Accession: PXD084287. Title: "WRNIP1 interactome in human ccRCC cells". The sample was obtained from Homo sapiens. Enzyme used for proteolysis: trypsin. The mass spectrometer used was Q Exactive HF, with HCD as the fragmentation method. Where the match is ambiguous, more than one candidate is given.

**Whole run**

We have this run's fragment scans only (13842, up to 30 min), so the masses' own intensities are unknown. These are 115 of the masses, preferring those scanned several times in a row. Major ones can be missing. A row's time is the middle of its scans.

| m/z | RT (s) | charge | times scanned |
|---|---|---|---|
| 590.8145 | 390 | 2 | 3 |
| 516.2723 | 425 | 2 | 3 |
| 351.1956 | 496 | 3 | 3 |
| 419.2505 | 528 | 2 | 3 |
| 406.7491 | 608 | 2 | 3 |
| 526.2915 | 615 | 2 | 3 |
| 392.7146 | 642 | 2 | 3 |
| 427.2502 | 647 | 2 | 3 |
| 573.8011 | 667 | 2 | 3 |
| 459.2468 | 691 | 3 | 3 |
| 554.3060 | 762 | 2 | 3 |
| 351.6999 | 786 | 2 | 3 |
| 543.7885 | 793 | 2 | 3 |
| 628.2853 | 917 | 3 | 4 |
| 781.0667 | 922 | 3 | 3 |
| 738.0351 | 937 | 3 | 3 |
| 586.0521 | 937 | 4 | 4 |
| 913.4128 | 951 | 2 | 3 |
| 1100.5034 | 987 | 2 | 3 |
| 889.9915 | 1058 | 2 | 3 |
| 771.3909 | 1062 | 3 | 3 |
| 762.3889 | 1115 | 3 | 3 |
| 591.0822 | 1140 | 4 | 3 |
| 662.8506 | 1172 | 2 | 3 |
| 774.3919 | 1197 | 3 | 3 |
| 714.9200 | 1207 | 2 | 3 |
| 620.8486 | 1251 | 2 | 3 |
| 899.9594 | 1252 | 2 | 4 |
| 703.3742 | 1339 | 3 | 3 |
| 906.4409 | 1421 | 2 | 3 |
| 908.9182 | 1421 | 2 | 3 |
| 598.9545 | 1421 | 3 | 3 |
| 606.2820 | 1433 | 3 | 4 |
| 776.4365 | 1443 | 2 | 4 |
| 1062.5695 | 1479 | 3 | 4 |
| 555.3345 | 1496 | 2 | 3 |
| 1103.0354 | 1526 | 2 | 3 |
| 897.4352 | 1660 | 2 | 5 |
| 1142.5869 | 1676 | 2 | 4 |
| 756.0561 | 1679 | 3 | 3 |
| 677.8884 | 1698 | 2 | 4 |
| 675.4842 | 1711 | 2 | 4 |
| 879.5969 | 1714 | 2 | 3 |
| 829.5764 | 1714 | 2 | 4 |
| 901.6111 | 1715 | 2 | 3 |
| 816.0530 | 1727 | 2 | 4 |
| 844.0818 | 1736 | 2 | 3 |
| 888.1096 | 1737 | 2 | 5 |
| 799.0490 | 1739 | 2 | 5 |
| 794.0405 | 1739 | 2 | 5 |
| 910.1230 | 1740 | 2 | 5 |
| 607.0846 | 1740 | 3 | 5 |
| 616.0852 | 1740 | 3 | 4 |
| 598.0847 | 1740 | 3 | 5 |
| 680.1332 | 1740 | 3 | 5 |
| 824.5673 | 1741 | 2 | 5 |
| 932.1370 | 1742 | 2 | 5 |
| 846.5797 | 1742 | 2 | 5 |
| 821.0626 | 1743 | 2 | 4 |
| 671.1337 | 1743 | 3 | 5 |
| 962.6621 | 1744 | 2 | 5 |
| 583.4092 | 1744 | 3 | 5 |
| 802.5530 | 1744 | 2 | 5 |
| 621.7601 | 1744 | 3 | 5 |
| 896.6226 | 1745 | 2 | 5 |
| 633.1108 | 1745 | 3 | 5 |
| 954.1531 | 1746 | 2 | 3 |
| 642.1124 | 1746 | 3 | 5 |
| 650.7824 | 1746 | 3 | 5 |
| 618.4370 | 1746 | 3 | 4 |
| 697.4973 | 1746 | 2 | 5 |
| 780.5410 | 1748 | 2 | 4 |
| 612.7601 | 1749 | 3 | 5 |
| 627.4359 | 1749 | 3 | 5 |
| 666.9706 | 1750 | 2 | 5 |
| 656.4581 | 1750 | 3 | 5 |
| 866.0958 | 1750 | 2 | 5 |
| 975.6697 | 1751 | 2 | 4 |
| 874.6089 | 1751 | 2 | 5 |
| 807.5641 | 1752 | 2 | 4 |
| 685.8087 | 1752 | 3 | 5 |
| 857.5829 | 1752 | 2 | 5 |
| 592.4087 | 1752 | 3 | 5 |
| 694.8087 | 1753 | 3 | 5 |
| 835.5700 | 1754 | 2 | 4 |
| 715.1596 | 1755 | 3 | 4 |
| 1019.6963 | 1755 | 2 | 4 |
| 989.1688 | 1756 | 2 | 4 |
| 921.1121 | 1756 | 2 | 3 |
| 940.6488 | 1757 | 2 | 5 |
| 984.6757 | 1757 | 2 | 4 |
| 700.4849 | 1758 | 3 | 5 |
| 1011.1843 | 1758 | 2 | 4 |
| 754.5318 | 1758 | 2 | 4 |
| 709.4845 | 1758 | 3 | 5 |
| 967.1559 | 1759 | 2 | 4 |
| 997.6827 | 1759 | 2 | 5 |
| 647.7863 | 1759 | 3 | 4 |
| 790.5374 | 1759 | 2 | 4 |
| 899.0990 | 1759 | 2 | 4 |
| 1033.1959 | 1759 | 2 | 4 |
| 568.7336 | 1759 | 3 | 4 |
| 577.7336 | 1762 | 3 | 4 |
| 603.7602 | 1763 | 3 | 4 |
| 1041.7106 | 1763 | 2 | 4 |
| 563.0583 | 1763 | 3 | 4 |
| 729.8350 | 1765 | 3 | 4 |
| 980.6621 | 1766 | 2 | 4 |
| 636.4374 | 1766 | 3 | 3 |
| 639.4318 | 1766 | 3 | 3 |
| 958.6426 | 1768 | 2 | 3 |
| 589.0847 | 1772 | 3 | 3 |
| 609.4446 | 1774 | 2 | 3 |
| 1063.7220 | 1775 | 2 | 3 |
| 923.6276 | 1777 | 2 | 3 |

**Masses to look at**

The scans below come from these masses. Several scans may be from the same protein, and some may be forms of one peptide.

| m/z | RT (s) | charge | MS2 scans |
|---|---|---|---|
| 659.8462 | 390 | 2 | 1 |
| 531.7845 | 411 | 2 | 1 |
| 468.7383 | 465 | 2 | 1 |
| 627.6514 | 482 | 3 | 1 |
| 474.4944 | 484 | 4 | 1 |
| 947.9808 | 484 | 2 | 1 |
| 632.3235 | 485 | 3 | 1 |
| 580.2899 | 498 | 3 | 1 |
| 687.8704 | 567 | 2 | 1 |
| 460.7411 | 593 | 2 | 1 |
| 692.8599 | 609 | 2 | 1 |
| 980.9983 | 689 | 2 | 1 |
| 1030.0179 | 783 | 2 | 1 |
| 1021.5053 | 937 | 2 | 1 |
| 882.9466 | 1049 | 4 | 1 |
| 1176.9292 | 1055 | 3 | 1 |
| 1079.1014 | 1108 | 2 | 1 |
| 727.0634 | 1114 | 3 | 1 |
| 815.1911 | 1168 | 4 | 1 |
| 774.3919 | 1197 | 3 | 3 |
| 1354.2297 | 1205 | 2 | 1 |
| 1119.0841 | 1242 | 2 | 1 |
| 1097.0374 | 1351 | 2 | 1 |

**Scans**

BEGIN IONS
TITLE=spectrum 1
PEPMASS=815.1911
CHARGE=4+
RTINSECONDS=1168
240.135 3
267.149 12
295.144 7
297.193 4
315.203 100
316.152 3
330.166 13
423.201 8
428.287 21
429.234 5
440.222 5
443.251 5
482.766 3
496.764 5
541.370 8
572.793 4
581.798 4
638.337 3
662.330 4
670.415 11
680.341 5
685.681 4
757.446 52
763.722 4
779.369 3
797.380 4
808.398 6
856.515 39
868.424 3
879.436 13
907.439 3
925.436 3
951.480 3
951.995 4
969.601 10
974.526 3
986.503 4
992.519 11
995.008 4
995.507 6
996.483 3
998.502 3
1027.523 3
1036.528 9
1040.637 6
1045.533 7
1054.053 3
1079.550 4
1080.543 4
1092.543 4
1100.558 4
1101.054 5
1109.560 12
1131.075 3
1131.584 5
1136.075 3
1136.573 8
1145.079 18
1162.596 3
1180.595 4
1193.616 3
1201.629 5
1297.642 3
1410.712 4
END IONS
Peaks accounted for:
315.203 → y3 +PAK
428.287 → y4 +L
541.370 → y5 +L
670.415 → y6 +E
757.446 → y7 +S
856.515 → y8 +V
969.601 → y9 +L
1040.637 → y10 +A
295.144 → b2 +FF
423.201 → b3 +Q
680.341 → b5 +KE
808.398 → b6 +Q
879.436 → b7 +A
440.222 → b7++
992.519 → b8 +L
496.764 → b8++
1079.550 → b9 +S
1180.595 → b10 +T
995.008 → b17++
1045.533 → b18++ +T
1109.560 → b19++ +Q
1145.079 → b20++ +A
763.722 → b20+++
1201.629 → b21++ +L
297.193 → y3-H2O
662.330 → b5-H2O
1162.596 → b10-H2O
581.798 → b10-H2O++
638.337 → b11-H2O++
986.503 → b17-NH3++
1036.528 → b18-H2O++
1100.558 → b19-H2O++
1101.054 → b19-NH3++
1136.075 → b20-H2O++
1136.573 → b20-NH3++
267.149 → a2
316.152 → internal VSE
330.166 → internal SEL
429.234 → internal LVSE
443.251 → internal SELL
995.507 → b17++ M+1
Match: FFQKEQALSTLQLEHTSTQALVSELLPAK (99%)
From: Nuclear mitotic apparatus protein 1 (NUMA1, Q14980)

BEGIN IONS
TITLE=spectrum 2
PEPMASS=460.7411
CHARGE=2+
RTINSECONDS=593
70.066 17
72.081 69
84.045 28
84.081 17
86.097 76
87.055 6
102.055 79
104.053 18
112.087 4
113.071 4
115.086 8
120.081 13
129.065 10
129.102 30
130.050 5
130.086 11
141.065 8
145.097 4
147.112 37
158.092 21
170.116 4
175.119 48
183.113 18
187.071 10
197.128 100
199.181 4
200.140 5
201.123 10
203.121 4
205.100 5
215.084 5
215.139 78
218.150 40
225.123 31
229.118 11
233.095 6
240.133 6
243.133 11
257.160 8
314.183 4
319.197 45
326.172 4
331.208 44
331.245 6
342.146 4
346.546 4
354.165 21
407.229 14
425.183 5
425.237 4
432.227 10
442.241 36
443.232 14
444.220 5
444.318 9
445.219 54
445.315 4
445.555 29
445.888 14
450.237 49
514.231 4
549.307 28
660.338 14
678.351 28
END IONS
Peaks accounted for:
147.112 → y1 +K
218.150 → y2 +A
319.197 → y3 +T
450.237 → y4 +M
549.307 → y5 +V
678.351 → y6 +E
243.133 → b2 +EL
129.102 → y1-H2O
130.086 → y1-NH3
200.140 → y2-H2O
201.123 → y2-NH3
432.227 → y4-H2O
660.338 → y6-H2O
225.123 → b2-H2O
354.165 → b3-H2O
102.055 → a1
215.139 → a2
205.100 → internal MT-CO
215.084 → internal MT-H2O
229.118 → internal EV
233.095 → internal MT
72.081 → V immonium
84.045 → E-H2O immonium
84.081 → K-NH3 immonium
86.097 → L/I immonium
104.053 → M immonium
Match: ELEVMTAK (99%)
From: Nuclear mitotic apparatus protein 1 (NUMA1, Q14980)

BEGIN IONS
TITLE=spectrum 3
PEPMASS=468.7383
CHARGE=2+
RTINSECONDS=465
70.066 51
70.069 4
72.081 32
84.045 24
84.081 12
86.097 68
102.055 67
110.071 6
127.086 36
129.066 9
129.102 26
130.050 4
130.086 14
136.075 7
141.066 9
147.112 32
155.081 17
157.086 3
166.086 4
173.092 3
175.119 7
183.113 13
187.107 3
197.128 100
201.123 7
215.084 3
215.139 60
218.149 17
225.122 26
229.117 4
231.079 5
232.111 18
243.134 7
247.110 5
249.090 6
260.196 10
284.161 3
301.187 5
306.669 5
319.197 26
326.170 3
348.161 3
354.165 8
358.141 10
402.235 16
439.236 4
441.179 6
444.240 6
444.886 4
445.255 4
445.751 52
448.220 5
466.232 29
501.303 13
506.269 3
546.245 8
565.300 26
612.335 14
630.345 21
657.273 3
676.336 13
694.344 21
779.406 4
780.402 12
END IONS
Compared with scan 2, this peptide measures about 15.99 Da heavier. Shared peaks include scan 2's b2, y1, y2 and y3. Moved by the same mass: that scan's y4 to 466.232, y5 to 565.300, y6 to 694.344.
Peaks accounted for:
147.112 → y1 +K
218.149 → y2 +A
319.197 → y3 +T
466.232 → y4 +M[+15.9949]
565.300 → y5 +V
694.344 → y6 +E
243.134 → b2 +EL
129.102 → y1-H2O
130.086 → y1-NH3
201.123 → y2-NH3
301.187 → y3-H2O
402.235 → y4-CH4SO
448.220 → y4-H2O
501.303 → y5-CH4SO
630.345 → y6-CH4SO
676.336 → y6-H2O
225.122 → b2-H2O
354.165 → b3-H2O
102.055 → a1
215.139 → a2
155.081 → internal TA-H2O
173.092 → internal TA
229.117 → internal EV
231.079 → internal M[+15.9949]T-H2O
247.110 → internal VM[+15.9949]
249.090 → internal M[+15.9949]T
72.081 → V immonium
84.045 → E-H2O immonium
84.081 → K-NH3 immonium
86.097 → L/I immonium
Match: ELEVM[+15.9949]TAK (99%)
From: Nuclear mitotic apparatus protein 1 (NUMA1, Q14980)

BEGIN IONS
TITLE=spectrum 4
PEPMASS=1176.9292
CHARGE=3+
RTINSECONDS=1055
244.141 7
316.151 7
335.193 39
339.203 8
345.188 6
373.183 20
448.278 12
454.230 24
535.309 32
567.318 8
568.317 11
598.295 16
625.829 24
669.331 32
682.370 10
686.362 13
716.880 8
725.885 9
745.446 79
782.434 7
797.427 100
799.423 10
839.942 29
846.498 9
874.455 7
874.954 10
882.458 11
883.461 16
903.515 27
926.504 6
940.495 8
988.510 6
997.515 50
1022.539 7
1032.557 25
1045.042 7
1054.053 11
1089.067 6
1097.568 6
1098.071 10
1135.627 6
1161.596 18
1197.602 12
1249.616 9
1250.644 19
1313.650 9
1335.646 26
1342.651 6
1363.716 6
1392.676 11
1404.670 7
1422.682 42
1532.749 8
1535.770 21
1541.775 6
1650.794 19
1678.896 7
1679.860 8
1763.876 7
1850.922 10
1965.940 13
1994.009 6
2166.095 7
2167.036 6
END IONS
Peaks accounted for:
335.193 → y3 +TSK
448.278 → y4 +I
535.309 → y5 +S
745.446 → y7 +PL
846.498 → y8 +T
903.515 → y9 +G
1032.557 → y10 +E
1161.596 → y11 +E
1335.646 → y12 +C[+71.0371]
1422.682 → y13 +S
1535.770 → y14 +L
1650.794 → y15 +D
1763.876 → y16 +L
1850.922 → y17 +S
1965.940 → y18 +D
244.141 → b2 +SR
373.183 → b3 +E
598.295 → b5 +PQ
669.331 → b6 +A
797.427 → b7 +K
1022.539 → b9 +PQ
1135.627 → b10 +L
568.317 → b10++
1250.644 → b11 +D
625.829 → b11++
682.370 → b12++ +L
725.885 → b13++ +S
782.434 → b14++ +I
1678.896 → b15 +D
839.942 → b15++
883.461 → b16++ +S
1994.009 → b18 +LD
997.515 → b18++
1054.053 → b19++ +L
1097.568 → b20++ +S
1313.650 → b23++ +C[+71.0371]EE
1392.676 → b25++ +GT
1404.670 → y13-H2O
716.880 → b13-H2O++
874.455 → b16-H2O++
874.954 → b16-NH3++
988.510 → b18-H2O++
1045.042 → b19-H2O++
1089.067 → b20-NH3++
1532.749 → b28-NH3++
345.188 → a3
316.151 → internal DLS
339.203 → internal PQL
454.230 → internal PQLD
567.318 → internal PQLDL
1098.071 → b20++ M+1
Match: SREPQAKPQLDLSIDSLDLSC[+71.0371]EEGTPLSITSK (90%)
From: Nuclear mitotic apparatus protein 1 (NUMA1, Q14980)

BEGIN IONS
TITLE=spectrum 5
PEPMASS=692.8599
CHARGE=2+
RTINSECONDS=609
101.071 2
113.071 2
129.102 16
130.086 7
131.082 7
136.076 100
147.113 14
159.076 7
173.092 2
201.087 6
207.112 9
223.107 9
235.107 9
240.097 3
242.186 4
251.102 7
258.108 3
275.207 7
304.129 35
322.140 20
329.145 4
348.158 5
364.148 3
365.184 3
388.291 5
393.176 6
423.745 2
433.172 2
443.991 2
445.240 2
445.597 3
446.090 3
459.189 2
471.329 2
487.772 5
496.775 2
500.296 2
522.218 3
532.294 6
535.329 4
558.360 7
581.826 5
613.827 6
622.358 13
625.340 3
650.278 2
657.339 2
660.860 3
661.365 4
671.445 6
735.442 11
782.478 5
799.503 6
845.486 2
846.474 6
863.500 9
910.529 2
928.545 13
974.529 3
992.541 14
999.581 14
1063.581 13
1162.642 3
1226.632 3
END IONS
Peaks accounted for:
147.113 → y1 +K
275.207 → y2 +K
388.291 → y3 +L
535.329 → y4 +M[+15.9949]
622.358 → y5 +S
735.442 → y6 +L
863.500 → y7 +Q
992.541 → y8 +E
496.775 → y8++
1063.581 → y9 +A
532.294 → y9++
1226.632 → y10 +Y
613.827 → y10++
657.339 → y11++ +S
159.076 → b2 +AS
322.140 → b3 +Y
393.176 → b4 +A
522.218 → b5 +E
650.278 → b6 +Q
129.102 → y1-H2O
130.086 → y1-NH3
471.329 → y4-CH4SO
558.360 → y5-CH4SO
671.445 → y6-CH4SO
799.503 → y7-CH4SO
845.486 → y7-H2O
846.474 → y7-NH3
423.745 → y7-NH3++
928.545 → y8-CH4SO
974.529 → y8-H2O
487.772 → y8-H2O++
999.581 → y9-CH4SO
500.296 → y9-CH4SO++
1162.642 → y10-CH4SO
581.826 → y10-CH4SO++
625.340 → y11-CH4SO++
304.129 → b3-H2O
131.082 → a2
365.184 → a4
660.860 → precursor-CH4SO++
173.092 → internal AE-CO
201.087 → internal AE
207.112 → internal YA-CO
223.107 → internal SY-CO
235.107 → internal YA
240.097 → internal EQ-H2O
242.186 → internal LK
251.102 → internal SY
258.108 → internal EQ
329.145 → internal AEQ
348.158 → internal LSM[+15.9949]
364.148 → internal YAE
101.071 → Q immonium
136.076 → Y immonium
661.365 → precursor-CH4SO++ M+1
Match: ASYAEQLSM[+15.9949]LKK (99%)
From: Nuclear mitotic apparatus protein 1 (NUMA1, Q14980)

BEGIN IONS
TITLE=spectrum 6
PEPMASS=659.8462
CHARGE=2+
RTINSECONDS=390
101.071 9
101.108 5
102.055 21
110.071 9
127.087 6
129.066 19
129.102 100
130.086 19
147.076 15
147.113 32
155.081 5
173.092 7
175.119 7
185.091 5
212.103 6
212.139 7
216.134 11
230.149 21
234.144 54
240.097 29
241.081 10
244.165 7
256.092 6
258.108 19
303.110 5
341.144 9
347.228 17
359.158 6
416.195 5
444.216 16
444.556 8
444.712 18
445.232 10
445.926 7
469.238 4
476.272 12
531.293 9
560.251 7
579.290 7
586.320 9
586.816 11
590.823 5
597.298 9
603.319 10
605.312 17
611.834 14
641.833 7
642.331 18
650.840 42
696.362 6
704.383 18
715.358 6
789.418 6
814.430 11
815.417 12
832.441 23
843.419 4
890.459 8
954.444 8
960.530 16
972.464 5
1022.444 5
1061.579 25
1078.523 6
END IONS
Peaks accounted for:
147.113 → y1 +K
234.144 → y2 +S
347.228 → y3 +L
476.272 → y4 +E
605.312 → y5 +E
704.383 → y6 +V
832.441 → y7 +Q
960.530 → y8 +K
1061.579 → y9 +T
531.293 → y9++
258.108 → b2 +EQ
359.158 → b3 +T
843.419 → b7
972.464 → b8 +E
129.102 → y1-H2O
130.086 → y1-NH3
216.134 → y2-H2O
814.430 → y7-H2O
815.417 → y7-NH3
586.320 → y10-H2O++
586.816 → y10-NH3++
240.097 → b2-H2O
241.081 → b2-NH3
341.144 → b3-H2O
469.238 → b4-H2O
597.298 → b5-H2O
696.362 → b6-H2O
954.444 → b8-H2O
102.055 → a1
650.840 → precursor-H2O++
212.139 → internal TK-H2O
230.149 → internal TK
101.071 → Q immonium
101.108 → K immonium
Match: EQTKQVEELSK (99%)
From: Nuclear mitotic apparatus protein 1 (NUMA1, Q14980)

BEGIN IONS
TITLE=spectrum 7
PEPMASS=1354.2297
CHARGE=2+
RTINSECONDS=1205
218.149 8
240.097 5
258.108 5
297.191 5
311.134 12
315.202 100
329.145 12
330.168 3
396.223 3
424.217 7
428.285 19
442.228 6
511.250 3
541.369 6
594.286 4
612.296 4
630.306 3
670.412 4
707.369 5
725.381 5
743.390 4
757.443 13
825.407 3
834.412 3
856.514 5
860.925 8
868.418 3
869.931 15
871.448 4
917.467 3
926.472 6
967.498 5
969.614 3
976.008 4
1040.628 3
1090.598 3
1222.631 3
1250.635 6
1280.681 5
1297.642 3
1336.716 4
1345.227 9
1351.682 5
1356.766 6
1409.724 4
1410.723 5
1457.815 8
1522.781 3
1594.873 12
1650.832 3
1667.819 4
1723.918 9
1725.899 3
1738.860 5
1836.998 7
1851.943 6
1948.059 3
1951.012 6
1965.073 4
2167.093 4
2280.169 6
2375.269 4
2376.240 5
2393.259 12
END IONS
Compared with scan 1, the neutral mass is about 550.29 Da lighter. Recurring here: scan 1's y3, y4, y5, y6, y7, y8 and y10. Moved by the same mass, divided by the ion's charge: that scan's b6 to 258.108 (b2 here), b7 to 329.145 (b3 here), b8 to 442.228 (b4 here), b10 to 630.306 (b6 here), b19++ to 834.412 (b15++ here).
Peaks accounted for:
218.149 → y2 +AK
315.202 → y3 +P
428.285 → y4 +L
541.369 → y5 +L
670.412 → y6 +E
757.443 → y7 +S
856.514 → y8 +V
1040.628 → y10 +AL
1356.766 → y13 +STQ
1457.815 → y14 +T
1594.873 → y15 +H
1723.918 → y16 +E
1836.998 → y17 +L
1965.073 → y18 +Q
258.108 → b2 +EQ
329.145 → b3 +A
442.228 → b4 +L
630.306 → b6 +ST
743.390 → b7 +L
871.448 → b8 +Q
1250.635 → b11 +LEH
1351.682 → b12 +T
1667.819 → b15 +STQ
834.412 → b15++
1738.860 → b16 +A
869.931 → b16++
1851.943 → b17 +L
926.472 → b17++
1951.012 → b18 +V
976.008 → b18++
2167.093 → b20 +SE
2280.169 → b21 +L
2393.259 → b22 +L
297.191 → y3-H2O
240.097 → b2-H2O
311.134 → b3-H2O
424.217 → b4-H2O
511.250 → b5-H2O
612.296 → b6-H2O
725.381 → b7-H2O
967.498 → b9-NH3
825.407 → b15-H2O++
860.925 → b16-H2O++
917.467 → b17-H2O++
2376.240 → b22-NH3
1222.631 → a11
1345.227 → precursor-H2O++
330.168 → internal SEL
Match: EQALSTLQLEHTSTQALVSELLPAK (99%)
From: Nuclear mitotic apparatus protein 1 (NUMA1, Q14980)

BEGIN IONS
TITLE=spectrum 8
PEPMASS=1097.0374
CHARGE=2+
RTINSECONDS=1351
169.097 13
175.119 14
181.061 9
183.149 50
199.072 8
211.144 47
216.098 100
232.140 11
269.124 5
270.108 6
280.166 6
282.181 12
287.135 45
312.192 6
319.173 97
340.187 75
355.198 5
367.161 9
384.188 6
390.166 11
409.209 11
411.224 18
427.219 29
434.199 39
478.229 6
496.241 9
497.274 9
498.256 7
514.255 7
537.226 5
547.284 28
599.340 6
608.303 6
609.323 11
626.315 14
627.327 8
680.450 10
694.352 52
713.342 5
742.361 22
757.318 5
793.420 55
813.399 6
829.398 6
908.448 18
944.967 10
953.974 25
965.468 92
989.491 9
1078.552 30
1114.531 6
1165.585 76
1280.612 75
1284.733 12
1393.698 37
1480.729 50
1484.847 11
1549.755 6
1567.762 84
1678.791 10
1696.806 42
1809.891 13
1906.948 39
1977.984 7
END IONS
Peaks accounted for:
175.119 → y1 +R
232.140 → y2 +G
319.173 → y3 +S
434.199 → y4 +D
547.284 → y5 +L
694.352 → y6 +F
793.420 → y7 +V
908.448 → y8 +D
965.468 → y9 +G
1078.552 → y10 +L
1165.585 → y11 +S
1280.612 → y12 +D
1393.698 → y13 +L
1480.729 → y14 +S
1567.762 → y15 +S
1696.806 → y16 +E
1809.891 → y17 +L
1906.948 → y18 +P
953.974 → y18++
1977.984 → y19 +A
989.491 → y19++
216.098 → b2 +SQ
287.135 → b3 +A
384.188 → b4 +P
497.274 → b5 +L
626.315 → b6 +E
713.342 → b7 +S
1549.755 → y15-H2O
1678.791 → y16-H2O
944.967 → y18-H2O++
199.072 → b2-NH3
269.124 → b3-H2O
270.108 → b3-NH3
367.161 → b4-NH3
608.303 → b6-H2O
169.097 → internal AP
183.149 → internal PL-CO
211.144 → internal PL
282.181 → internal APL
340.187 → internal PLE
411.224 → internal APLE
427.219 → internal PLES
Match: SQAPLESSLDSLGDVFLDSGR (99%)
From: Nuclear mitotic apparatus protein 1 (NUMA1, Q14980)

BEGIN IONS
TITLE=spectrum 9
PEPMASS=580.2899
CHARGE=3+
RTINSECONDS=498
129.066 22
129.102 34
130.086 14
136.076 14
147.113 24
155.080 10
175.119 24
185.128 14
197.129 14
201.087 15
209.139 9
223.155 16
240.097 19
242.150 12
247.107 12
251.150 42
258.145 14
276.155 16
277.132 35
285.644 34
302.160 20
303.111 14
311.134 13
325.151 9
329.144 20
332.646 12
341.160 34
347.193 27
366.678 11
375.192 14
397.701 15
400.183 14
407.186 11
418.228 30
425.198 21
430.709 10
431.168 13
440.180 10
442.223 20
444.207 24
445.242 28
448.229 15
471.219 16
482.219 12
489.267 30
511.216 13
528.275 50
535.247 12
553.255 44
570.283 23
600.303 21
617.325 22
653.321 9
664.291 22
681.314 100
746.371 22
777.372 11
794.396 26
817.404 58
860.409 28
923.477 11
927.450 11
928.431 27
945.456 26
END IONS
Peaks accounted for:
147.113 → y1 +K
276.155 → y2 +E
347.193 → y3 +A
418.228 → y4 +A
489.267 → y5 +A
617.325 → y6 +Q
746.371 → y7 +E
817.404 → y8 +A
945.456 → y9 +Q
251.150 → b2 +HL
425.198 → b3 +C[+71.0371]
553.255 → b4 +Q
277.132 → b4++
681.314 → b5 +Q
341.160 → b5++
794.396 → b6 +L
397.701 → b6++
129.102 → y1-H2O
130.086 → y1-NH3
258.145 → y2-H2O
600.303 → y6-NH3
927.450 → y9-H2O
928.431 → y9-NH3
407.186 → b3-H2O
535.247 → b4-H2O
664.291 → b5-NH3
332.646 → b5-NH3++
777.372 → b6-NH3
223.155 → a2
653.321 → a5
201.087 → internal AE
242.150 → internal QL
303.111 → internal C[+71.0371]Q
311.134 → internal QAE-H2O
329.144 → internal QAE
400.183 → internal AEQA
431.168 → internal C[+71.0371]QQ
Match: HLC[+71.0371]QQLQAEQAAAEK (90%)
From: Nuclear mitotic apparatus protein 1 (NUMA1, Q14980)

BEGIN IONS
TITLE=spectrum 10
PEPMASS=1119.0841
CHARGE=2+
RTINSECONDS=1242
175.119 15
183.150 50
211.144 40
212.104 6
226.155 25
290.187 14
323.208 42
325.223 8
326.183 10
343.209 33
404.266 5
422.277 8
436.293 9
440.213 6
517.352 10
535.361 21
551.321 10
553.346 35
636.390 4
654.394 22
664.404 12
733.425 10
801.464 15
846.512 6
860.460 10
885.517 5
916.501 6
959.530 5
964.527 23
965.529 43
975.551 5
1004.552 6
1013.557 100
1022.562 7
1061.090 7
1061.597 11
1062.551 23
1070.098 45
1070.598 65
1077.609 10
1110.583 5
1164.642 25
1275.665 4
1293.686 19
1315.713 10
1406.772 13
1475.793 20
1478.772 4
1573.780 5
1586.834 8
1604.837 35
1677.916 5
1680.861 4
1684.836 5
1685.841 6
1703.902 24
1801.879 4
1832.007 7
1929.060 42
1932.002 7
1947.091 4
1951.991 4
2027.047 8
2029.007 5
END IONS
Peaks accounted for:
175.119 → y1 +R
343.209 → y3 +PA
553.346 → y5 +PI
654.394 → y6 +T
801.464 → y7 +F
964.527 → y8 +Y
1077.609 → y9 +L
1164.642 → y10 +S
1293.686 → y11 +E
1406.772 → y12 +L
1573.780 → y13 +S[+79.9663]
1801.879 → y15 +VE
1062.551 → y18++ +PPK
211.144 → b2 +LP
436.293 → b4 +PK
535.361 → b5 +V
664.404 → b6 +E
1684.836 → b14
326.183 → y3-NH3
636.390 → y6-H2O
1275.665 → y11-H2O
1475.793 → y13-H3PO4
1604.837 → y14-H3PO4
1703.902 → y15-H3PO4
1832.007 → y16-H3PO4
916.501 → y16-H3PO4++
1929.060 → y17-H3PO4
1013.557 → y18-H3PO4++
290.187 → b3-H2O
517.352 → b5-H2O
733.425 → b7-H3PO4
846.512 → b8-H3PO4
975.551 → b9-H3PO4
183.150 → a2
1070.098 → precursor-H3PO4++
1110.583 → precursor-NH3++
226.155 → internal PK
323.208 → internal PPK
325.223 → internal PKV
422.277 → internal PPKV
551.321 → internal PPKVE
1070.598 → precursor-H3PO4++ M+1
1685.841 → b14 M+1
Match: LPPKVES[+79.9663]LESLYFTPIPAR (99%)
From: Nuclear mitotic apparatus protein 1 (NUMA1, Q14980)

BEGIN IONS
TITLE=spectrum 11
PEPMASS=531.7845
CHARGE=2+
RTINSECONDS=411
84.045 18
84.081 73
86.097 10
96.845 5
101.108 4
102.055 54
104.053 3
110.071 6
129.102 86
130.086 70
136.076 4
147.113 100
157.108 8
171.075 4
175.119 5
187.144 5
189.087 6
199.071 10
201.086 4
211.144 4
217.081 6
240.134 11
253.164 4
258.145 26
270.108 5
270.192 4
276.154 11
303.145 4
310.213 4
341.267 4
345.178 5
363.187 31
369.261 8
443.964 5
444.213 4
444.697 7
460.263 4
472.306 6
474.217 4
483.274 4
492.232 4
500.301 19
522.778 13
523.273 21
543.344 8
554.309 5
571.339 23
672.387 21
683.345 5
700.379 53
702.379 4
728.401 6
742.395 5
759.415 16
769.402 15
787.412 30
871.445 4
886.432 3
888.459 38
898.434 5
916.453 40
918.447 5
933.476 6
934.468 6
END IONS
Peaks accounted for:
147.113 → y1 +K
276.154 → y2 +E
363.187 → y3 +S
492.232 → y4 +E
270.192 → b2 +RL
369.261 → b3 +V
500.301 → b4 +M
571.339 → b5 +A
700.379 → b6 +E
787.412 → b7 +S
916.453 → b8 +E
129.102 → y1-H2O
130.086 → y1-NH3
258.145 → y2-H2O
345.178 → y3-H2O
474.217 → y4-H2O
253.164 → b2-NH3
483.274 → b4-NH3
554.309 → b5-NH3
769.402 → b7-H2O
341.267 → a3
472.306 → a4
543.344 → a5
672.387 → a6
759.415 → a7
888.459 → a8
522.778 → precursor-H2O++
523.273 → precursor-NH3++
189.087 → internal ES-CO
199.071 → internal ES-H2O
201.086 → internal AE
217.081 → internal ES
84.045 → E-H2O immonium
84.081 → K-NH3 immonium
86.097 → L/I immonium
101.108 → K immonium
102.055 → E immonium
104.053 → M immonium
Match: RLVMAESEK (99%)
From: Nuclear mitotic apparatus protein 1 (NUMA1, Q14980)

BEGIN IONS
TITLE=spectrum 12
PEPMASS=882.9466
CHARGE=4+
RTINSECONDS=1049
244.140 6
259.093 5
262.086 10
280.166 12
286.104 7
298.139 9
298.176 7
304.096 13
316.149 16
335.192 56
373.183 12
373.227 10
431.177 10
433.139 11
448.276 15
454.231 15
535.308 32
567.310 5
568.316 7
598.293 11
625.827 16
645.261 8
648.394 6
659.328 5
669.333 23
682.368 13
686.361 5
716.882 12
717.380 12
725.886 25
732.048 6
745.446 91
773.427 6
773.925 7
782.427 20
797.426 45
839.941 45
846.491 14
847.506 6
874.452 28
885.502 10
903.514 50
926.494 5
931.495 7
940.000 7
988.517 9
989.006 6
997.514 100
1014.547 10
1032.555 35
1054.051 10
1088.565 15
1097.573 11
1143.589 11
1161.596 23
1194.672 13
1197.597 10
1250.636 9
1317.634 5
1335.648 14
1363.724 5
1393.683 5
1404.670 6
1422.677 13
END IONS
The same neutral mass as scan 4, at another charge and at about the same time. Recurring here: scan 4's y5, y7, y8, y9, y10, y11, y12 and y13.
Peaks accounted for:
335.192 → y3 +TSK
448.276 → y4 +I
535.308 → y5 +S
648.394 → y6 +L
745.446 → y7 +P
373.227 → y7++
846.491 → y8 +T
903.514 → y9 +G
1032.555 → y10 +E
1161.596 → y11 +E
1335.648 → y12 +C[+71.0371]
1422.677 → y13 +S
244.140 → b2 +SR
373.183 → b3 +E
598.293 → b5 +PQ
669.333 → b6 +A
797.426 → b7 +K
568.316 → b10++ +PQL
1250.636 → b11 +D
625.827 → b11++
1363.724 → b12 +L
682.368 → b12++
725.886 → b13++ +S
782.427 → b14++ +I
839.941 → b15++ +D
940.000 → b17++ +SL
997.514 → b18++ +D
1054.051 → b19++ +L
1097.573 → b20++ +S
732.048 → b20+++
885.502 → y9-H2O
1014.547 → y10-H2O
1143.589 → y11-H2O
1317.634 → y12-H2O
659.328 → y12-H2O++
1404.670 → y13-H2O
716.882 → b13-H2O++
773.427 → b14-H2O++
874.452 → b16-H2O++
988.517 → b18-H2O++
989.006 → b18-NH3++
1088.565 → b20-H2O++
259.093 → internal EE
262.086 → internal SC[+71.0371]
280.166 → internal PLS-H2O
298.139 → internal DLS-H2O
298.176 → internal PLS
304.096 → internal C[+71.0371]E
316.149 → internal DLS
431.177 → internal DSLD
433.139 → internal C[+71.0371]EE
454.231 → internal PQLD
567.310 → internal PQLDL
717.380 → b13-H2O++ M+1
773.925 → b14-H2O++ M+1
Match: SREPQAKPQLDLSIDSLDLSC[+71.0371]EEGTPLSITSK (90%)
From: Nuclear mitotic apparatus protein 1 (NUMA1, Q14980)

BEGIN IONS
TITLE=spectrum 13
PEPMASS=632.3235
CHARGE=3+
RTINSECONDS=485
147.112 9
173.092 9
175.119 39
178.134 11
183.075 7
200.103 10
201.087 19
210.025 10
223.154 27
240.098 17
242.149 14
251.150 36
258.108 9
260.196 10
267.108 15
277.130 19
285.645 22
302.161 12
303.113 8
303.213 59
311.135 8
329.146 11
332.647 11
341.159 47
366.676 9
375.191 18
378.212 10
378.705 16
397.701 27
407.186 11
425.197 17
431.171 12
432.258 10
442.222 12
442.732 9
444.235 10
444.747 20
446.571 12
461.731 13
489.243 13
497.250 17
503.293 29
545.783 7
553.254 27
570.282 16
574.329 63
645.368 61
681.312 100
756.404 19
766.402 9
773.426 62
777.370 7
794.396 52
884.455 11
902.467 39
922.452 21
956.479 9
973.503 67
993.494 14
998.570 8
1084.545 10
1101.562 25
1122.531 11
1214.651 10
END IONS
Compared with scan 9, the neutral mass is about 156.10 Da heavier. The peaks in common include that scan's b2, b3, b4, b4++, b5, b5++, b6 and b6++. Shifted by that mass: scan 9's y1 to 303.213 (y2 here), y2 to 432.258 (y3 here), y3 to 503.293 (y4 here), y4 to 574.329 (y5 here), y5 to 645.368 (y6 here).
Peaks accounted for:
175.119 → y1 +R
303.213 → y2 +K
432.258 → y3 +E
503.293 → y4 +A
574.329 → y5 +A
645.368 → y6 +A
773.426 → y7 +Q
902.467 → y8 +E
973.503 → y9 +A
1101.562 → y10 +Q
1214.651 → y11 +L
251.150 → b2 +HL
425.197 → b3 +C[+71.0371]
553.254 → b4 +Q
277.130 → b4++
681.312 → b5 +Q
341.159 → b5++
794.396 → b6 +L
397.701 → b6++
922.452 → b7 +Q
461.731 → b7++
993.494 → b8 +A
497.250 → b8++
1122.531 → b9 +E
756.404 → y7-NH3
378.212 → y7-H2O++
378.705 → y7-NH3++
884.455 → y8-H2O
442.732 → y8-H2O++
956.479 → y9-NH3
1084.545 → y10-NH3
407.186 → b3-H2O
332.647 → b5-NH3++
777.370 → b6-NH3
223.154 → a2
766.402 → a6
173.092 → internal AE-CO
183.075 → internal AE-H2O
200.103 → internal QA
201.087 → internal AE
240.098 → internal EQ-H2O
242.149 → internal QL
258.108 → internal EQ
303.113 → internal C[+71.0371]Q
311.135 → internal QAE-H2O
329.146 → internal QAE
431.171 → internal C[+71.0371]QQ
Match: HLC[+71.0371]QQLQAEQAAAEKR (90%)
From: Nuclear mitotic apparatus protein 1 (NUMA1, Q14980)

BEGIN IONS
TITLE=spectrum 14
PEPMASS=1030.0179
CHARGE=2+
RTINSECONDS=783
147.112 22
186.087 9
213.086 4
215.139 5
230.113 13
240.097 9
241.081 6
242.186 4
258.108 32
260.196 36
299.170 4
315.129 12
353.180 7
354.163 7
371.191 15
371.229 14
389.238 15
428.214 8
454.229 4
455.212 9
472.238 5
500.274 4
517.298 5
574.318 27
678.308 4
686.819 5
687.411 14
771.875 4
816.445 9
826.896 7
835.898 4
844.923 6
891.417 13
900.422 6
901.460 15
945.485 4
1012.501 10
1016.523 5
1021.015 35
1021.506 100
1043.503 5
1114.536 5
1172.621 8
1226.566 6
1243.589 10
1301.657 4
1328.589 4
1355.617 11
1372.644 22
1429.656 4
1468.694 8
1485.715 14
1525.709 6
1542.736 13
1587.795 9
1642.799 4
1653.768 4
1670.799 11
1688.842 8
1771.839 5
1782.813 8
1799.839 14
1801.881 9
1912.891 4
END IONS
Peaks accounted for:
147.112 → y1 +K
260.196 → y2 +L
389.238 → y3 +E
517.298 → y4 +Q
574.318 → y5 +G
816.445 → y7 +EL
945.485 → y8 +E
1016.523 → y9 +A
1172.621 → y10 +R
1301.657 → y11 +E
1587.795 → y14 +SQA
1688.842 → y15 +T
844.923 → y15++
901.460 → y16++ +L
258.108 → b2 +QE
371.191 → b3 +L
472.238 → b4 +T
1043.503 → b9
1114.536 → b10 +A
1243.589 → b11 +E
1372.644 → b12 +E
686.819 → b12++
1485.715 → b13 +L
1542.736 → b14 +G
771.875 → b14++
1670.799 → b15 +Q
835.898 → b15++
1799.839 → b16 +E
900.422 → b16++
242.186 → y2-H2O
371.229 → y3-H2O
500.274 → y4-NH3
240.097 → b2-H2O
241.081 → b2-NH3
353.180 → b3-H2O
354.163 → b3-NH3
454.229 → b4-H2O
455.212 → b4-NH3
1226.566 → b11-NH3
1355.617 → b12-NH3
678.308 → b12-NH3++
1468.694 → b13-NH3
1525.709 → b14-NH3
1653.768 → b15-NH3
826.896 → b15-H2O++
1782.813 → b16-NH3
891.417 → b16-H2O++
230.113 → a2
1642.799 → a15
1771.839 → a16
1021.015 → precursor-H2O++
1021.506 → precursor-NH3++
186.087 → internal GQ
215.139 → internal LT
299.170 → internal LGQ
315.129 → internal GQE
428.214 → internal ELGQ
Match: QELTSQAERAEELGQELK (99%)
From: Nuclear mitotic apparatus protein 1 (NUMA1, Q14980)

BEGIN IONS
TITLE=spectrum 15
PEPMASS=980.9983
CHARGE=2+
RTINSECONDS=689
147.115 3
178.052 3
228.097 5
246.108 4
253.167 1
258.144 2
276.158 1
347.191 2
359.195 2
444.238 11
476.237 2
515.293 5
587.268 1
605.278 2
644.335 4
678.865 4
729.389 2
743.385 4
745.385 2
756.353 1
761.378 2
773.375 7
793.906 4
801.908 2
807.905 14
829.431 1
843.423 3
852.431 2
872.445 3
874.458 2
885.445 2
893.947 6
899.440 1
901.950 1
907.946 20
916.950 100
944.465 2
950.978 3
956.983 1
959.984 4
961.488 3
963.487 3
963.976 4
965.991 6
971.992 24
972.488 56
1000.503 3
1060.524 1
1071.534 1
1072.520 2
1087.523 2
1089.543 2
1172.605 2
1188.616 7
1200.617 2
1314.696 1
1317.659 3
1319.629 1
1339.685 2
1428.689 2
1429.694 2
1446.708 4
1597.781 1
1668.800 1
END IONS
Peaks accounted for:
147.115 → y1 +K
276.158 → y2 +E
347.191 → y3 +A
476.237 → y4 +E
605.278 → y5 +E
761.378 → y6 +R
874.458 → y7 +L
961.488 → y8 +S
1089.543 → y9 +Q
1188.616 → y10 +V
1317.659 → y11 +E
1446.708 → y12 +E
801.908 → y13++ +R
246.108 → b3 +SSA
359.195 → b4 +L
515.293 → b5 +R
644.335 → b6 +E
773.375 → b7 +E
872.445 → b8 +V
1000.503 → b9 +Q
1087.523 → b10 +S
1200.617 → b11 +L
678.865 → b12++ +R
743.385 → b13++ +E
807.905 → b14++ +E
843.423 → b15++ +A
907.946 → b16++ +E
258.144 → y2-H2O
587.268 → y5-H2O
944.465 → y8-NH3
1071.534 → y9-H2O
1072.520 → y9-NH3
1428.689 → y12-H2O
1429.694 → y12-NH3
885.445 → y15-NH3++
228.097 → b3-H2O
756.353 → b7-NH3
1339.685 → b12-NH3
1597.781 → b14-NH3
1668.800 → b15-NH3
899.440 → b16-NH3++
745.385 → a7
971.992 → precursor-H2O++
972.488 → precursor-NH3++
Match: SSALREEVQSLREEAEK (99%)
From: Nuclear mitotic apparatus protein 1 (NUMA1, Q14980)

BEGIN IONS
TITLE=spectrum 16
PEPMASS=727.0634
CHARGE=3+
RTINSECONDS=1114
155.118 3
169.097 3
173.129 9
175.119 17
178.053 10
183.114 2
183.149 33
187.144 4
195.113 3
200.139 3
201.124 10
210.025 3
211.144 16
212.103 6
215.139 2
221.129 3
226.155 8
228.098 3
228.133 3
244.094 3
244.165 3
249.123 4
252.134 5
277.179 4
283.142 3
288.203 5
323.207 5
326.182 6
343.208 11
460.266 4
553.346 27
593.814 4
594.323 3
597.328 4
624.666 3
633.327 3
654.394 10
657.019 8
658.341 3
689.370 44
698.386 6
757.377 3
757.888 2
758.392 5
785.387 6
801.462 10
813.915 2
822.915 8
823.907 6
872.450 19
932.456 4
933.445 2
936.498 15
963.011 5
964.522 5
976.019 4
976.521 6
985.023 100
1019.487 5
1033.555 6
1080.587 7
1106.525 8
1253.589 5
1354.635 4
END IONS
Peaks accounted for: -
Match: unassigned

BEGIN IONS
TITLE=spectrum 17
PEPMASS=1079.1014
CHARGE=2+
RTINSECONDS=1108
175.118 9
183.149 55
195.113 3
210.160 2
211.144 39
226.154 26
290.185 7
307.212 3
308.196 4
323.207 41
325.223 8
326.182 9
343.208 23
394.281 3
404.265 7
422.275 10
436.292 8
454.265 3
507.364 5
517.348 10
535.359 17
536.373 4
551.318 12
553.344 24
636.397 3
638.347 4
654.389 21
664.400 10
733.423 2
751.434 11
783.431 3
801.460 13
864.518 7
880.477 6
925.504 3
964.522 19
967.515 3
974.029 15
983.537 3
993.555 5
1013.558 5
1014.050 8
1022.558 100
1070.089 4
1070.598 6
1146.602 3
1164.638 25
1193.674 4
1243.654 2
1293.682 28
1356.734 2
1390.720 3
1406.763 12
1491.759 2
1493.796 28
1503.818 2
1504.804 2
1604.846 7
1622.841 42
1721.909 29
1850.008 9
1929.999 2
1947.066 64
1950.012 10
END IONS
Relative to scan 10, this peptide measures about 79.97 Da lighter. The peaks in common include that scan's y3, y5, y6, y7, y8, y10, y11 and y12. Moved by the same mass, divided by the ion's charge: that scan's b14 to 1604.846, y13 to 1493.796, y15 to 1721.909, y18++ to 1022.558.
Peaks accounted for:
175.118 → y1 +R
343.208 → y3 +PA
553.344 → y5 +PI
654.389 → y6 +T
801.460 → y7 +F
964.522 → y8 +Y
1164.638 → y10 +SL
1293.682 → y11 +E
1406.763 → y12 +L
1493.796 → y13 +S
1622.841 → y14 +E
1721.909 → y15 +V
1850.008 → y16 +K
925.504 → y16++
1947.066 → y17 +P
974.029 → y17++
1022.558 → y18++ +P
211.144 → b2 +LP
308.196 → b3 +P
436.292 → b4 +K
535.359 → b5 +V
664.400 → b6 +E
751.434 → b7 +S
864.518 → b8 +L
993.555 → b9 +E
1193.674 → b11 +SL
1356.734 → b12 +Y
1503.818 → b13 +F
1604.846 → b14 +T
326.182 → y3-NH3
1013.558 → y18-H2O++
1014.050 → y18-NH3++
290.185 → b3-H2O
517.348 → b5-H2O
733.423 → b7-H2O
983.537 → b18-NH3++
183.149 → a2
507.364 → a5
1070.089 → precursor-H2O++
195.113 → internal PP
226.154 → internal PK
323.207 → internal PPK
325.223 → internal PKV
422.275 → internal PPKV
454.265 → internal PKVE
551.318 → internal PPKVE
638.347 → internal PPKVES
1070.598 → precursor-H2O++ M+1
Match: LPPKVESLESLYFTPIPAR (99%)
From: Nuclear mitotic apparatus protein 1 (NUMA1, Q14980)

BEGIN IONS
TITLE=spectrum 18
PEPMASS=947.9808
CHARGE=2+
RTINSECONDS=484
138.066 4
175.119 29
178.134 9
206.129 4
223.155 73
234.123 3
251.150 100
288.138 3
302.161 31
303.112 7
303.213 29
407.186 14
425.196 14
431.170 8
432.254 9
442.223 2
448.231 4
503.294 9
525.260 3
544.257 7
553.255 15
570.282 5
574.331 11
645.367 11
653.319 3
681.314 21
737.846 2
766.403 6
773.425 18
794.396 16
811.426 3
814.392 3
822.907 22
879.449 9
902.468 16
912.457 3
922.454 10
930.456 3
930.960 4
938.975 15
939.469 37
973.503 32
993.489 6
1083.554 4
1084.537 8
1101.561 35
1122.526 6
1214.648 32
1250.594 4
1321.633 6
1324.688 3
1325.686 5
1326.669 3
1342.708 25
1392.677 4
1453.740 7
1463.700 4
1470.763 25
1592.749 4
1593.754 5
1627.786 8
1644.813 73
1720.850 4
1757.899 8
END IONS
Same neutral mass as scan 13, at another charge and at about the same time. Recurring here: that scan's y4, y5, y6, y7, y8, y9, y10 and y11.
Peaks accounted for:
175.119 → y1 +R
303.213 → y2 +K
432.254 → y3 +E
503.294 → y4 +A
574.331 → y5 +A
645.367 → y6 +A
773.425 → y7 +Q
902.468 → y8 +E
973.503 → y9 +A
1101.561 → y10 +Q
1214.648 → y11 +L
1342.708 → y12 +Q
1470.763 → y13 +Q
1644.813 → y14 +C[+71.0371]
822.907 → y14++
1757.899 → y15 +L
879.449 → y15++
251.150 → b2 +HL
425.196 → b3 +C[+71.0371]
553.255 → b4 +Q
681.314 → b5 +Q
794.396 → b6 +L
922.454 → b7 +Q
993.489 → b8 +A
1122.526 → b9 +E
1250.594 → b10 +Q
1321.633 → b11 +A
1392.677 → b12 +A
1463.700 → b13 +A
1592.749 → b14 +E
1720.850 → b15 +K
1083.554 → y10-H2O
1084.537 → y10-NH3
1324.688 → y12-H2O
1325.686 → y12-NH3
1453.740 → y13-NH3
1627.786 → y14-NH3
814.392 → y14-NH3++
407.186 → b3-H2O
223.155 → a2
525.260 → a4
653.319 → a5
766.403 → a6
938.975 → precursor-H2O++
939.469 → precursor-NH3++
288.138 → internal LC[+71.0371]
303.112 → internal C[+71.0371]Q
431.170 → internal C[+71.0371]QQ
544.257 → internal LC[+71.0371]QQ
1593.754 → b14 M+1
Match: HLC[+71.0371]QQLQAEQAAAEKR (90%)
From: Nuclear mitotic apparatus protein 1 (NUMA1, Q14980)

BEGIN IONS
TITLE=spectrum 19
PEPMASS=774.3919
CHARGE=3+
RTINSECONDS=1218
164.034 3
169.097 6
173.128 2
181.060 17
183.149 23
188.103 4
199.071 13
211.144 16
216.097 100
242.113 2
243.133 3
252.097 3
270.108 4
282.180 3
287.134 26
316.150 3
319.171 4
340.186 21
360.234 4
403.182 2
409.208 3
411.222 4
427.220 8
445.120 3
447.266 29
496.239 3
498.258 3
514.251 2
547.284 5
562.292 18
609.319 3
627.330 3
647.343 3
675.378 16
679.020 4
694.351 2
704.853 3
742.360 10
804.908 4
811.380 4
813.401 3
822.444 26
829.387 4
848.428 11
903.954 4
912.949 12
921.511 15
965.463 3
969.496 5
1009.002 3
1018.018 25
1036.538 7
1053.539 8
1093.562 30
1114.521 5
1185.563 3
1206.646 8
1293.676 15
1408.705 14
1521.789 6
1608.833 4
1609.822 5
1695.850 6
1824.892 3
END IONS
Compared with scan 8, this peptide measures about 128.09 Da heavier. Recurring here: that scan's b2 and b3. Shifted by that mass: scan 8's y2 to 360.234 (y3 here), y3 to 447.266 (y4 here), y4 to 562.292 (y5 here), y5 to 675.378 (y6 here), y6 to 822.444 (y7 here).
Peaks accounted for:
360.234 → y3 +GRK
447.266 → y4 +S
562.292 → y5 +D
675.378 → y6 +L
822.444 → y7 +F
921.511 → y8 +V
1036.538 → y9 +D
1093.562 → y10 +G
547.284 → y10++
1206.646 → y11 +L
1293.676 → y12 +S
647.343 → y12++
1408.705 → y13 +D
704.853 → y13++
1521.789 → y14 +L
804.908 → y15++ +S
1695.850 → y16 +S
848.428 → y16++
1824.892 → y17 +E
912.949 → y17++
969.496 → y18++ +L
1018.018 → y19++ +P
1053.539 → y20++ +A
216.097 → b2 +SQ
287.134 → b3 +A
199.071 → b2-NH3
270.108 → b3-NH3
188.103 → a2
169.097 → internal AP
183.149 → internal PL-CO
211.144 → internal PL
243.133 → internal LE
282.180 → internal APL
316.150 → internal SLD
340.186 → internal PLE
403.182 → internal SSLD
411.222 → internal APLE
427.220 → internal PLES
514.251 → internal PLESS
627.330 → internal PLESSL
Match: SQAPLESSLDSLGDVFLDSGRK (99%)
From: Nuclear mitotic apparatus protein 1 (NUMA1, Q14980)

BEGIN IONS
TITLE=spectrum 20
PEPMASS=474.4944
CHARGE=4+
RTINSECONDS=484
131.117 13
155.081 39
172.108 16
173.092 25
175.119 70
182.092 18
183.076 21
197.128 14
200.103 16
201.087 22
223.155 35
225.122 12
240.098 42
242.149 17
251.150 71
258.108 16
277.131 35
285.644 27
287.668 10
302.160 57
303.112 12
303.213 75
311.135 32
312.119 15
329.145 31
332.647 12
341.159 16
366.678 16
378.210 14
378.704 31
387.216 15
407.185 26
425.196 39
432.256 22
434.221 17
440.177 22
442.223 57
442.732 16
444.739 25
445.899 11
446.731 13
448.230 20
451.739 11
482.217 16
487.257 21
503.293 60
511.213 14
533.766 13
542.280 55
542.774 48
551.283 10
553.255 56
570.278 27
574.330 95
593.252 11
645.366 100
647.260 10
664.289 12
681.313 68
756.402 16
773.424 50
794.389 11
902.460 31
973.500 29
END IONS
Same neutral mass as scan 13, in a different charge state and at about the same time. Shared peaks include that scan's y2, y3, y4, y5, y6, y7, y8 and y9.
Peaks accounted for:
175.119 → y1 +R
303.213 → y2 +K
432.256 → y3 +E
503.293 → y4 +A
574.330 → y5 +A
287.668 → y5++
645.366 → y6 +A
773.424 → y7 +Q
387.216 → y7++
902.460 → y8 +E
451.739 → y8++
973.500 → y9 +A
487.257 → y9++
551.283 → y10++ +Q
251.150 → b2 +HL
425.196 → b3 +C[+71.0371]
553.255 → b4 +Q
277.131 → b4++
681.313 → b5 +Q
341.159 → b5++
794.389 → b6 +L
756.402 → y7-NH3
378.210 → y7-H2O++
378.704 → y7-NH3++
442.732 → y8-H2O++
542.280 → y10-H2O++
542.774 → y10-NH3++
407.185 → b3-H2O
664.289 → b5-NH3
332.647 → b5-NH3++
223.155 → a2
172.108 → internal QA-CO
173.092 → internal AE-CO
183.076 → internal AE-H2O
200.103 → internal QA
201.087 → internal AE
240.098 → internal EQ-H2O
242.149 → internal QL
258.108 → internal EQ
303.112 → internal C[+71.0371]Q
311.135 → internal QAE-H2O
329.145 → internal QAE
Match: HLC[+71.0371]QQLQAEQAAAEKR (90%)
From: Nuclear mitotic apparatus protein 1 (NUMA1, Q14980)

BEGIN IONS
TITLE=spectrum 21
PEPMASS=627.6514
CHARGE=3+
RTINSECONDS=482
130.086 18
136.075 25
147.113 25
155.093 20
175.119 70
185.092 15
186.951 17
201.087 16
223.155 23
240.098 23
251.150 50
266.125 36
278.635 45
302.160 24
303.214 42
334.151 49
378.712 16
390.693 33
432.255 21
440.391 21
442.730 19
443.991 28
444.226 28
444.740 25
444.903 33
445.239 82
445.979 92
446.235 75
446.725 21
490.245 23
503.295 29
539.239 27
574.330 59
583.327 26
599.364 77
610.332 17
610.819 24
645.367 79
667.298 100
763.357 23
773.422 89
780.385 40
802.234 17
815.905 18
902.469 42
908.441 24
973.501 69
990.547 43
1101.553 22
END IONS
Compared with scan 18, this peptide measures about 14.01 Da lighter. Recurring here: that scan's y3, y4, y5, y6, y7, y8, y9 and y10. Moved by the same mass, divided by the ion's charge: scan 18's b4 to 539.239, b5 to 667.298, b6 to 780.385, b7 to 908.441, y14++ to 815.905.
Peaks accounted for:
175.119 → y1 +R
303.214 → y2 +K
432.255 → y3 +E
503.295 → y4 +A
574.330 → y5 +A
645.367 → y6 +A
773.422 → y7 +Q
902.469 → y8 +E
973.501 → y9 +A
1101.553 → y10 +Q
815.905 → y14++
251.150 → b2 +HL
539.239 → b4 +C[+57.0215]Q
667.298 → b5 +Q
334.151 → b5++
780.385 → b6 +L
390.693 → b6++
908.441 → b7 +Q
490.245 → b8++ +A
442.730 → y8-H2O++
763.357 → b6-NH3
223.155 → a2
201.087 → internal AE
Match: HLC[+57.0215]QQLQAEQAAAEKR (99%)
From: Nuclear mitotic apparatus protein 1 (NUMA1, Q14980)

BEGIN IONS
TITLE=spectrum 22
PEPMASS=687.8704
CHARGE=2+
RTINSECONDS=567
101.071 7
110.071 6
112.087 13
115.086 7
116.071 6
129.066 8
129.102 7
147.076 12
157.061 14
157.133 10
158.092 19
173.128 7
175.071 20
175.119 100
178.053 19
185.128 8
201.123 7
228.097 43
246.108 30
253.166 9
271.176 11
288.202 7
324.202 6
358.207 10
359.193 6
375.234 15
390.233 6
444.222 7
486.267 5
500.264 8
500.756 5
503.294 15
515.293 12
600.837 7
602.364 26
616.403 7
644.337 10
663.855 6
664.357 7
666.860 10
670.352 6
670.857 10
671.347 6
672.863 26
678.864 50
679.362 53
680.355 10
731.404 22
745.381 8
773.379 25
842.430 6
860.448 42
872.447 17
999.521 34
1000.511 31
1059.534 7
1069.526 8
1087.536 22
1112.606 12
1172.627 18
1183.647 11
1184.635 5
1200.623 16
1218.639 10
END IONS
Against scan 15, the neutral mass is about 586.26 Da lighter. The peaks in common include that scan's b4, b5, b6, b7, b8, b9, b10 and b11. Moved by the same mass: scan 15's y6 to 175.119 (y1 here), y7 to 288.202 (y2 here), y8 to 375.234 (y3 here), y9 to 503.294 (y4 here), y10 to 602.364 (y5 here).
Peaks accounted for:
175.119 → y1 +R
288.202 → y2 +L
375.234 → y3 +S
503.294 → y4 +Q
602.364 → y5 +V
731.404 → y6 +E
860.448 → y7 +E
600.837 → y10++ +ALR
175.071 → b2 +SS
246.108 → b3 +A
359.193 → b4 +L
515.293 → b5 +R
644.337 → b6 +E
773.379 → b7 +E
872.447 → b8 +V
1000.511 → b9 +Q
500.756 → b9++
1087.536 → b10 +S
1200.623 → b11 +L
158.092 → y1-NH3
271.176 → y2-NH3
358.207 → y3-NH3
486.267 → y4-NH3
842.430 → y7-H2O
999.521 → y8-NH3
500.264 → y8-NH3++
1112.606 → y9-NH3
1183.647 → y10-NH3
157.061 → b2-H2O
228.097 → b3-H2O
1069.526 → b10-H2O
147.076 → a2
745.381 → a7
1172.627 → a11
678.864 → precursor-H2O++
679.362 → precursor-NH3++
157.133 → internal AL-CO
173.128 → internal SL-CO
185.128 → internal AL
201.123 → internal SL
101.071 → Q immonium
112.087 → R-NH3 immonium
Match: SSALREEVQSLR (99%)
From: Nuclear mitotic apparatus protein 1 (NUMA1, Q14980)

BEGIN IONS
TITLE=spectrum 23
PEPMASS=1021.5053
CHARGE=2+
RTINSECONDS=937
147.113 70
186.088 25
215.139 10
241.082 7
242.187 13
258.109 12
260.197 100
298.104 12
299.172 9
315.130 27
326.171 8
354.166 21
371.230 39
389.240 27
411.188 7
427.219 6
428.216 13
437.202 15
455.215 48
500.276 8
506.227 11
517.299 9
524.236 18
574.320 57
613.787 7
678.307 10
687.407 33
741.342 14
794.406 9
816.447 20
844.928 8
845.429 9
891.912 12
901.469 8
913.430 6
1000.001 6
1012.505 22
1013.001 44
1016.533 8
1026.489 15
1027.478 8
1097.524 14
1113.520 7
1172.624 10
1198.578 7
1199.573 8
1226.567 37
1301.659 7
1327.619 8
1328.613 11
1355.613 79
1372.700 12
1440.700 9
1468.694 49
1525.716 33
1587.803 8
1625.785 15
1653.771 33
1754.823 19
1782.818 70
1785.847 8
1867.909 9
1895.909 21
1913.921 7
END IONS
Compared with scan 14, the neutral mass is about 17.03 Da lighter. The peaks in common include that scan's y4, y5, y7, y9, y10, y14, y15++ and y16++. Shifted by that mass: scan 14's b2 to 241.082, b3 to 354.166, b4 to 455.215, b9 to 1026.489, b10 to 1097.524.
Peaks accounted for:
147.113 → y1 +K
260.197 → y2 +L
389.240 → y3 +E
517.299 → y4 +Q
574.320 → y5 +G
687.407 → y6 +L
816.447 → y7 +E
1016.533 → y9 +AE
1172.624 → y10 +R
1372.700 → y12 +AE
1587.803 → y14 +SQ
794.406 → y14++
844.928 → y15++ +T
901.469 → y16++ +L
241.082 → b2 +[-17.0265]-QE
354.166 → b3 +L
455.215 → b4 +T
741.342 → b7 +SQA
1026.489 → b9 +ER
1097.524 → b10 +A
1226.567 → b11 +E
613.787 → b11++
1355.613 → b12 +E
678.307 → b12++
1468.694 → b13 +L
1525.716 → b14 +G
1653.771 → b15 +Q
1782.818 → b16 +E
891.912 → b16++
1895.909 → b17 +L
242.187 → y2-H2O
371.230 → y3-H2O
500.276 → y4-NH3
437.202 → b4-H2O
524.236 → b5-H2O
326.171 → a3
427.219 → a4
1198.578 → a11
1327.619 → a12
1440.700 → a13
1625.785 → a15
1754.823 → a16
1867.909 → a17
1012.505 → precursor-H2O++
1013.001 → precursor-NH3++
186.088 → internal GQ
215.139 → internal LT
258.109 → internal QE
299.172 → internal LGQ
315.130 → internal GQE
428.216 → internal ELGQ
845.429 → y15++ M+1
1199.573 → a11 M+1
1328.613 → a12 M+1
Match: [-17.0265]-QELTSQAERAEELGQELK (99%)
From: Nuclear mitotic apparatus protein 1 (NUMA1, Q14980)

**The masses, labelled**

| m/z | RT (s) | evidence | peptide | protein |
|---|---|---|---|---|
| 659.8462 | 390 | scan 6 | EQTKQVEELSK | NUMA1 |
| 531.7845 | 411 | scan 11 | RLVMAESEK | NUMA1 |
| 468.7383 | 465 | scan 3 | ELEVM[+15.9949]TAK | NUMA1 |
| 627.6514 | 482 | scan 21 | HLC[+57.0215]QQLQAEQAAAEKR | NUMA1 |
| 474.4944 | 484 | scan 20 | HLC[+71.0371]QQLQAEQAAAEKR | NUMA1 |
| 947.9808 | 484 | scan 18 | HLC[+71.0371]QQLQAEQAAAEKR | NUMA1 |
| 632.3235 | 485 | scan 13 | HLC[+71.0371]QQLQAEQAAAEKR | NUMA1 |
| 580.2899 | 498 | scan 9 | HLC[+71.0371]QQLQAEQAAAEK | NUMA1 |
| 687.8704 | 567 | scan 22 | SSALREEVQSLR | NUMA1 |
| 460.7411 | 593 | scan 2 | ELEVMTAK | NUMA1 |
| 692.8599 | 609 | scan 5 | ASYAEQLSM[+15.9949]LKK | NUMA1 |
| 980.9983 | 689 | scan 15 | SSALREEVQSLREEAEK | NUMA1 |
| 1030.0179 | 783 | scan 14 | QELTSQAERAEELGQELK | NUMA1 |
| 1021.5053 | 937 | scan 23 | [-17.0265]-QELTSQAERAEELGQELK | NUMA1 |
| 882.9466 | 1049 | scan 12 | SREPQAKPQLDLSIDSLDLSC[+71.0371]EEGTPLSITSK | NUMA1 |
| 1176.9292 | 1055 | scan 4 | SREPQAKPQLDLSIDSLDLSC[+71.0371]EEGTPLSITSK | NUMA1 |
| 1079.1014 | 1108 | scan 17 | LPPKVESLESLYFTPIPAR | NUMA1 |
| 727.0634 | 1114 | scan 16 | unknown | - |
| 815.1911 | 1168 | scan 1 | FFQKEQALSTLQLEHTSTQALVSELLPAK | NUMA1 |
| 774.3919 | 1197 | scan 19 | SQAPLESSLDSLGDVFLDSGRK | NUMA1 |
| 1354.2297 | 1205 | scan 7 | EQALSTLQLEHTSTQALVSELLPAK | NUMA1 |
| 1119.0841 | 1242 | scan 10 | LPPKVES[+79.9663]LESLYFTPIPAR | NUMA1 |
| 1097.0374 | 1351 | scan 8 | SQAPLESSLDSLGDVFLDSGR | NUMA1 |

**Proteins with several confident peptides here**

- Scans 1, 2, 3, 4, 5, 6, 7, 8, 9, 10, 11, 12, 13, 14, 15, 17, 18, 19, 20, 21, 22 and 23: 15 peptides of Nuclear mitotic apparatus protein 1 (NUMA1, Q14980). These scans cover residues 1253-1261, 1287-1303, 1313-1330, 1336-1380, 1431-1442, 1504-1511, 1546-1556, 1709-1740 and 1763-1803 of its 2115 residues.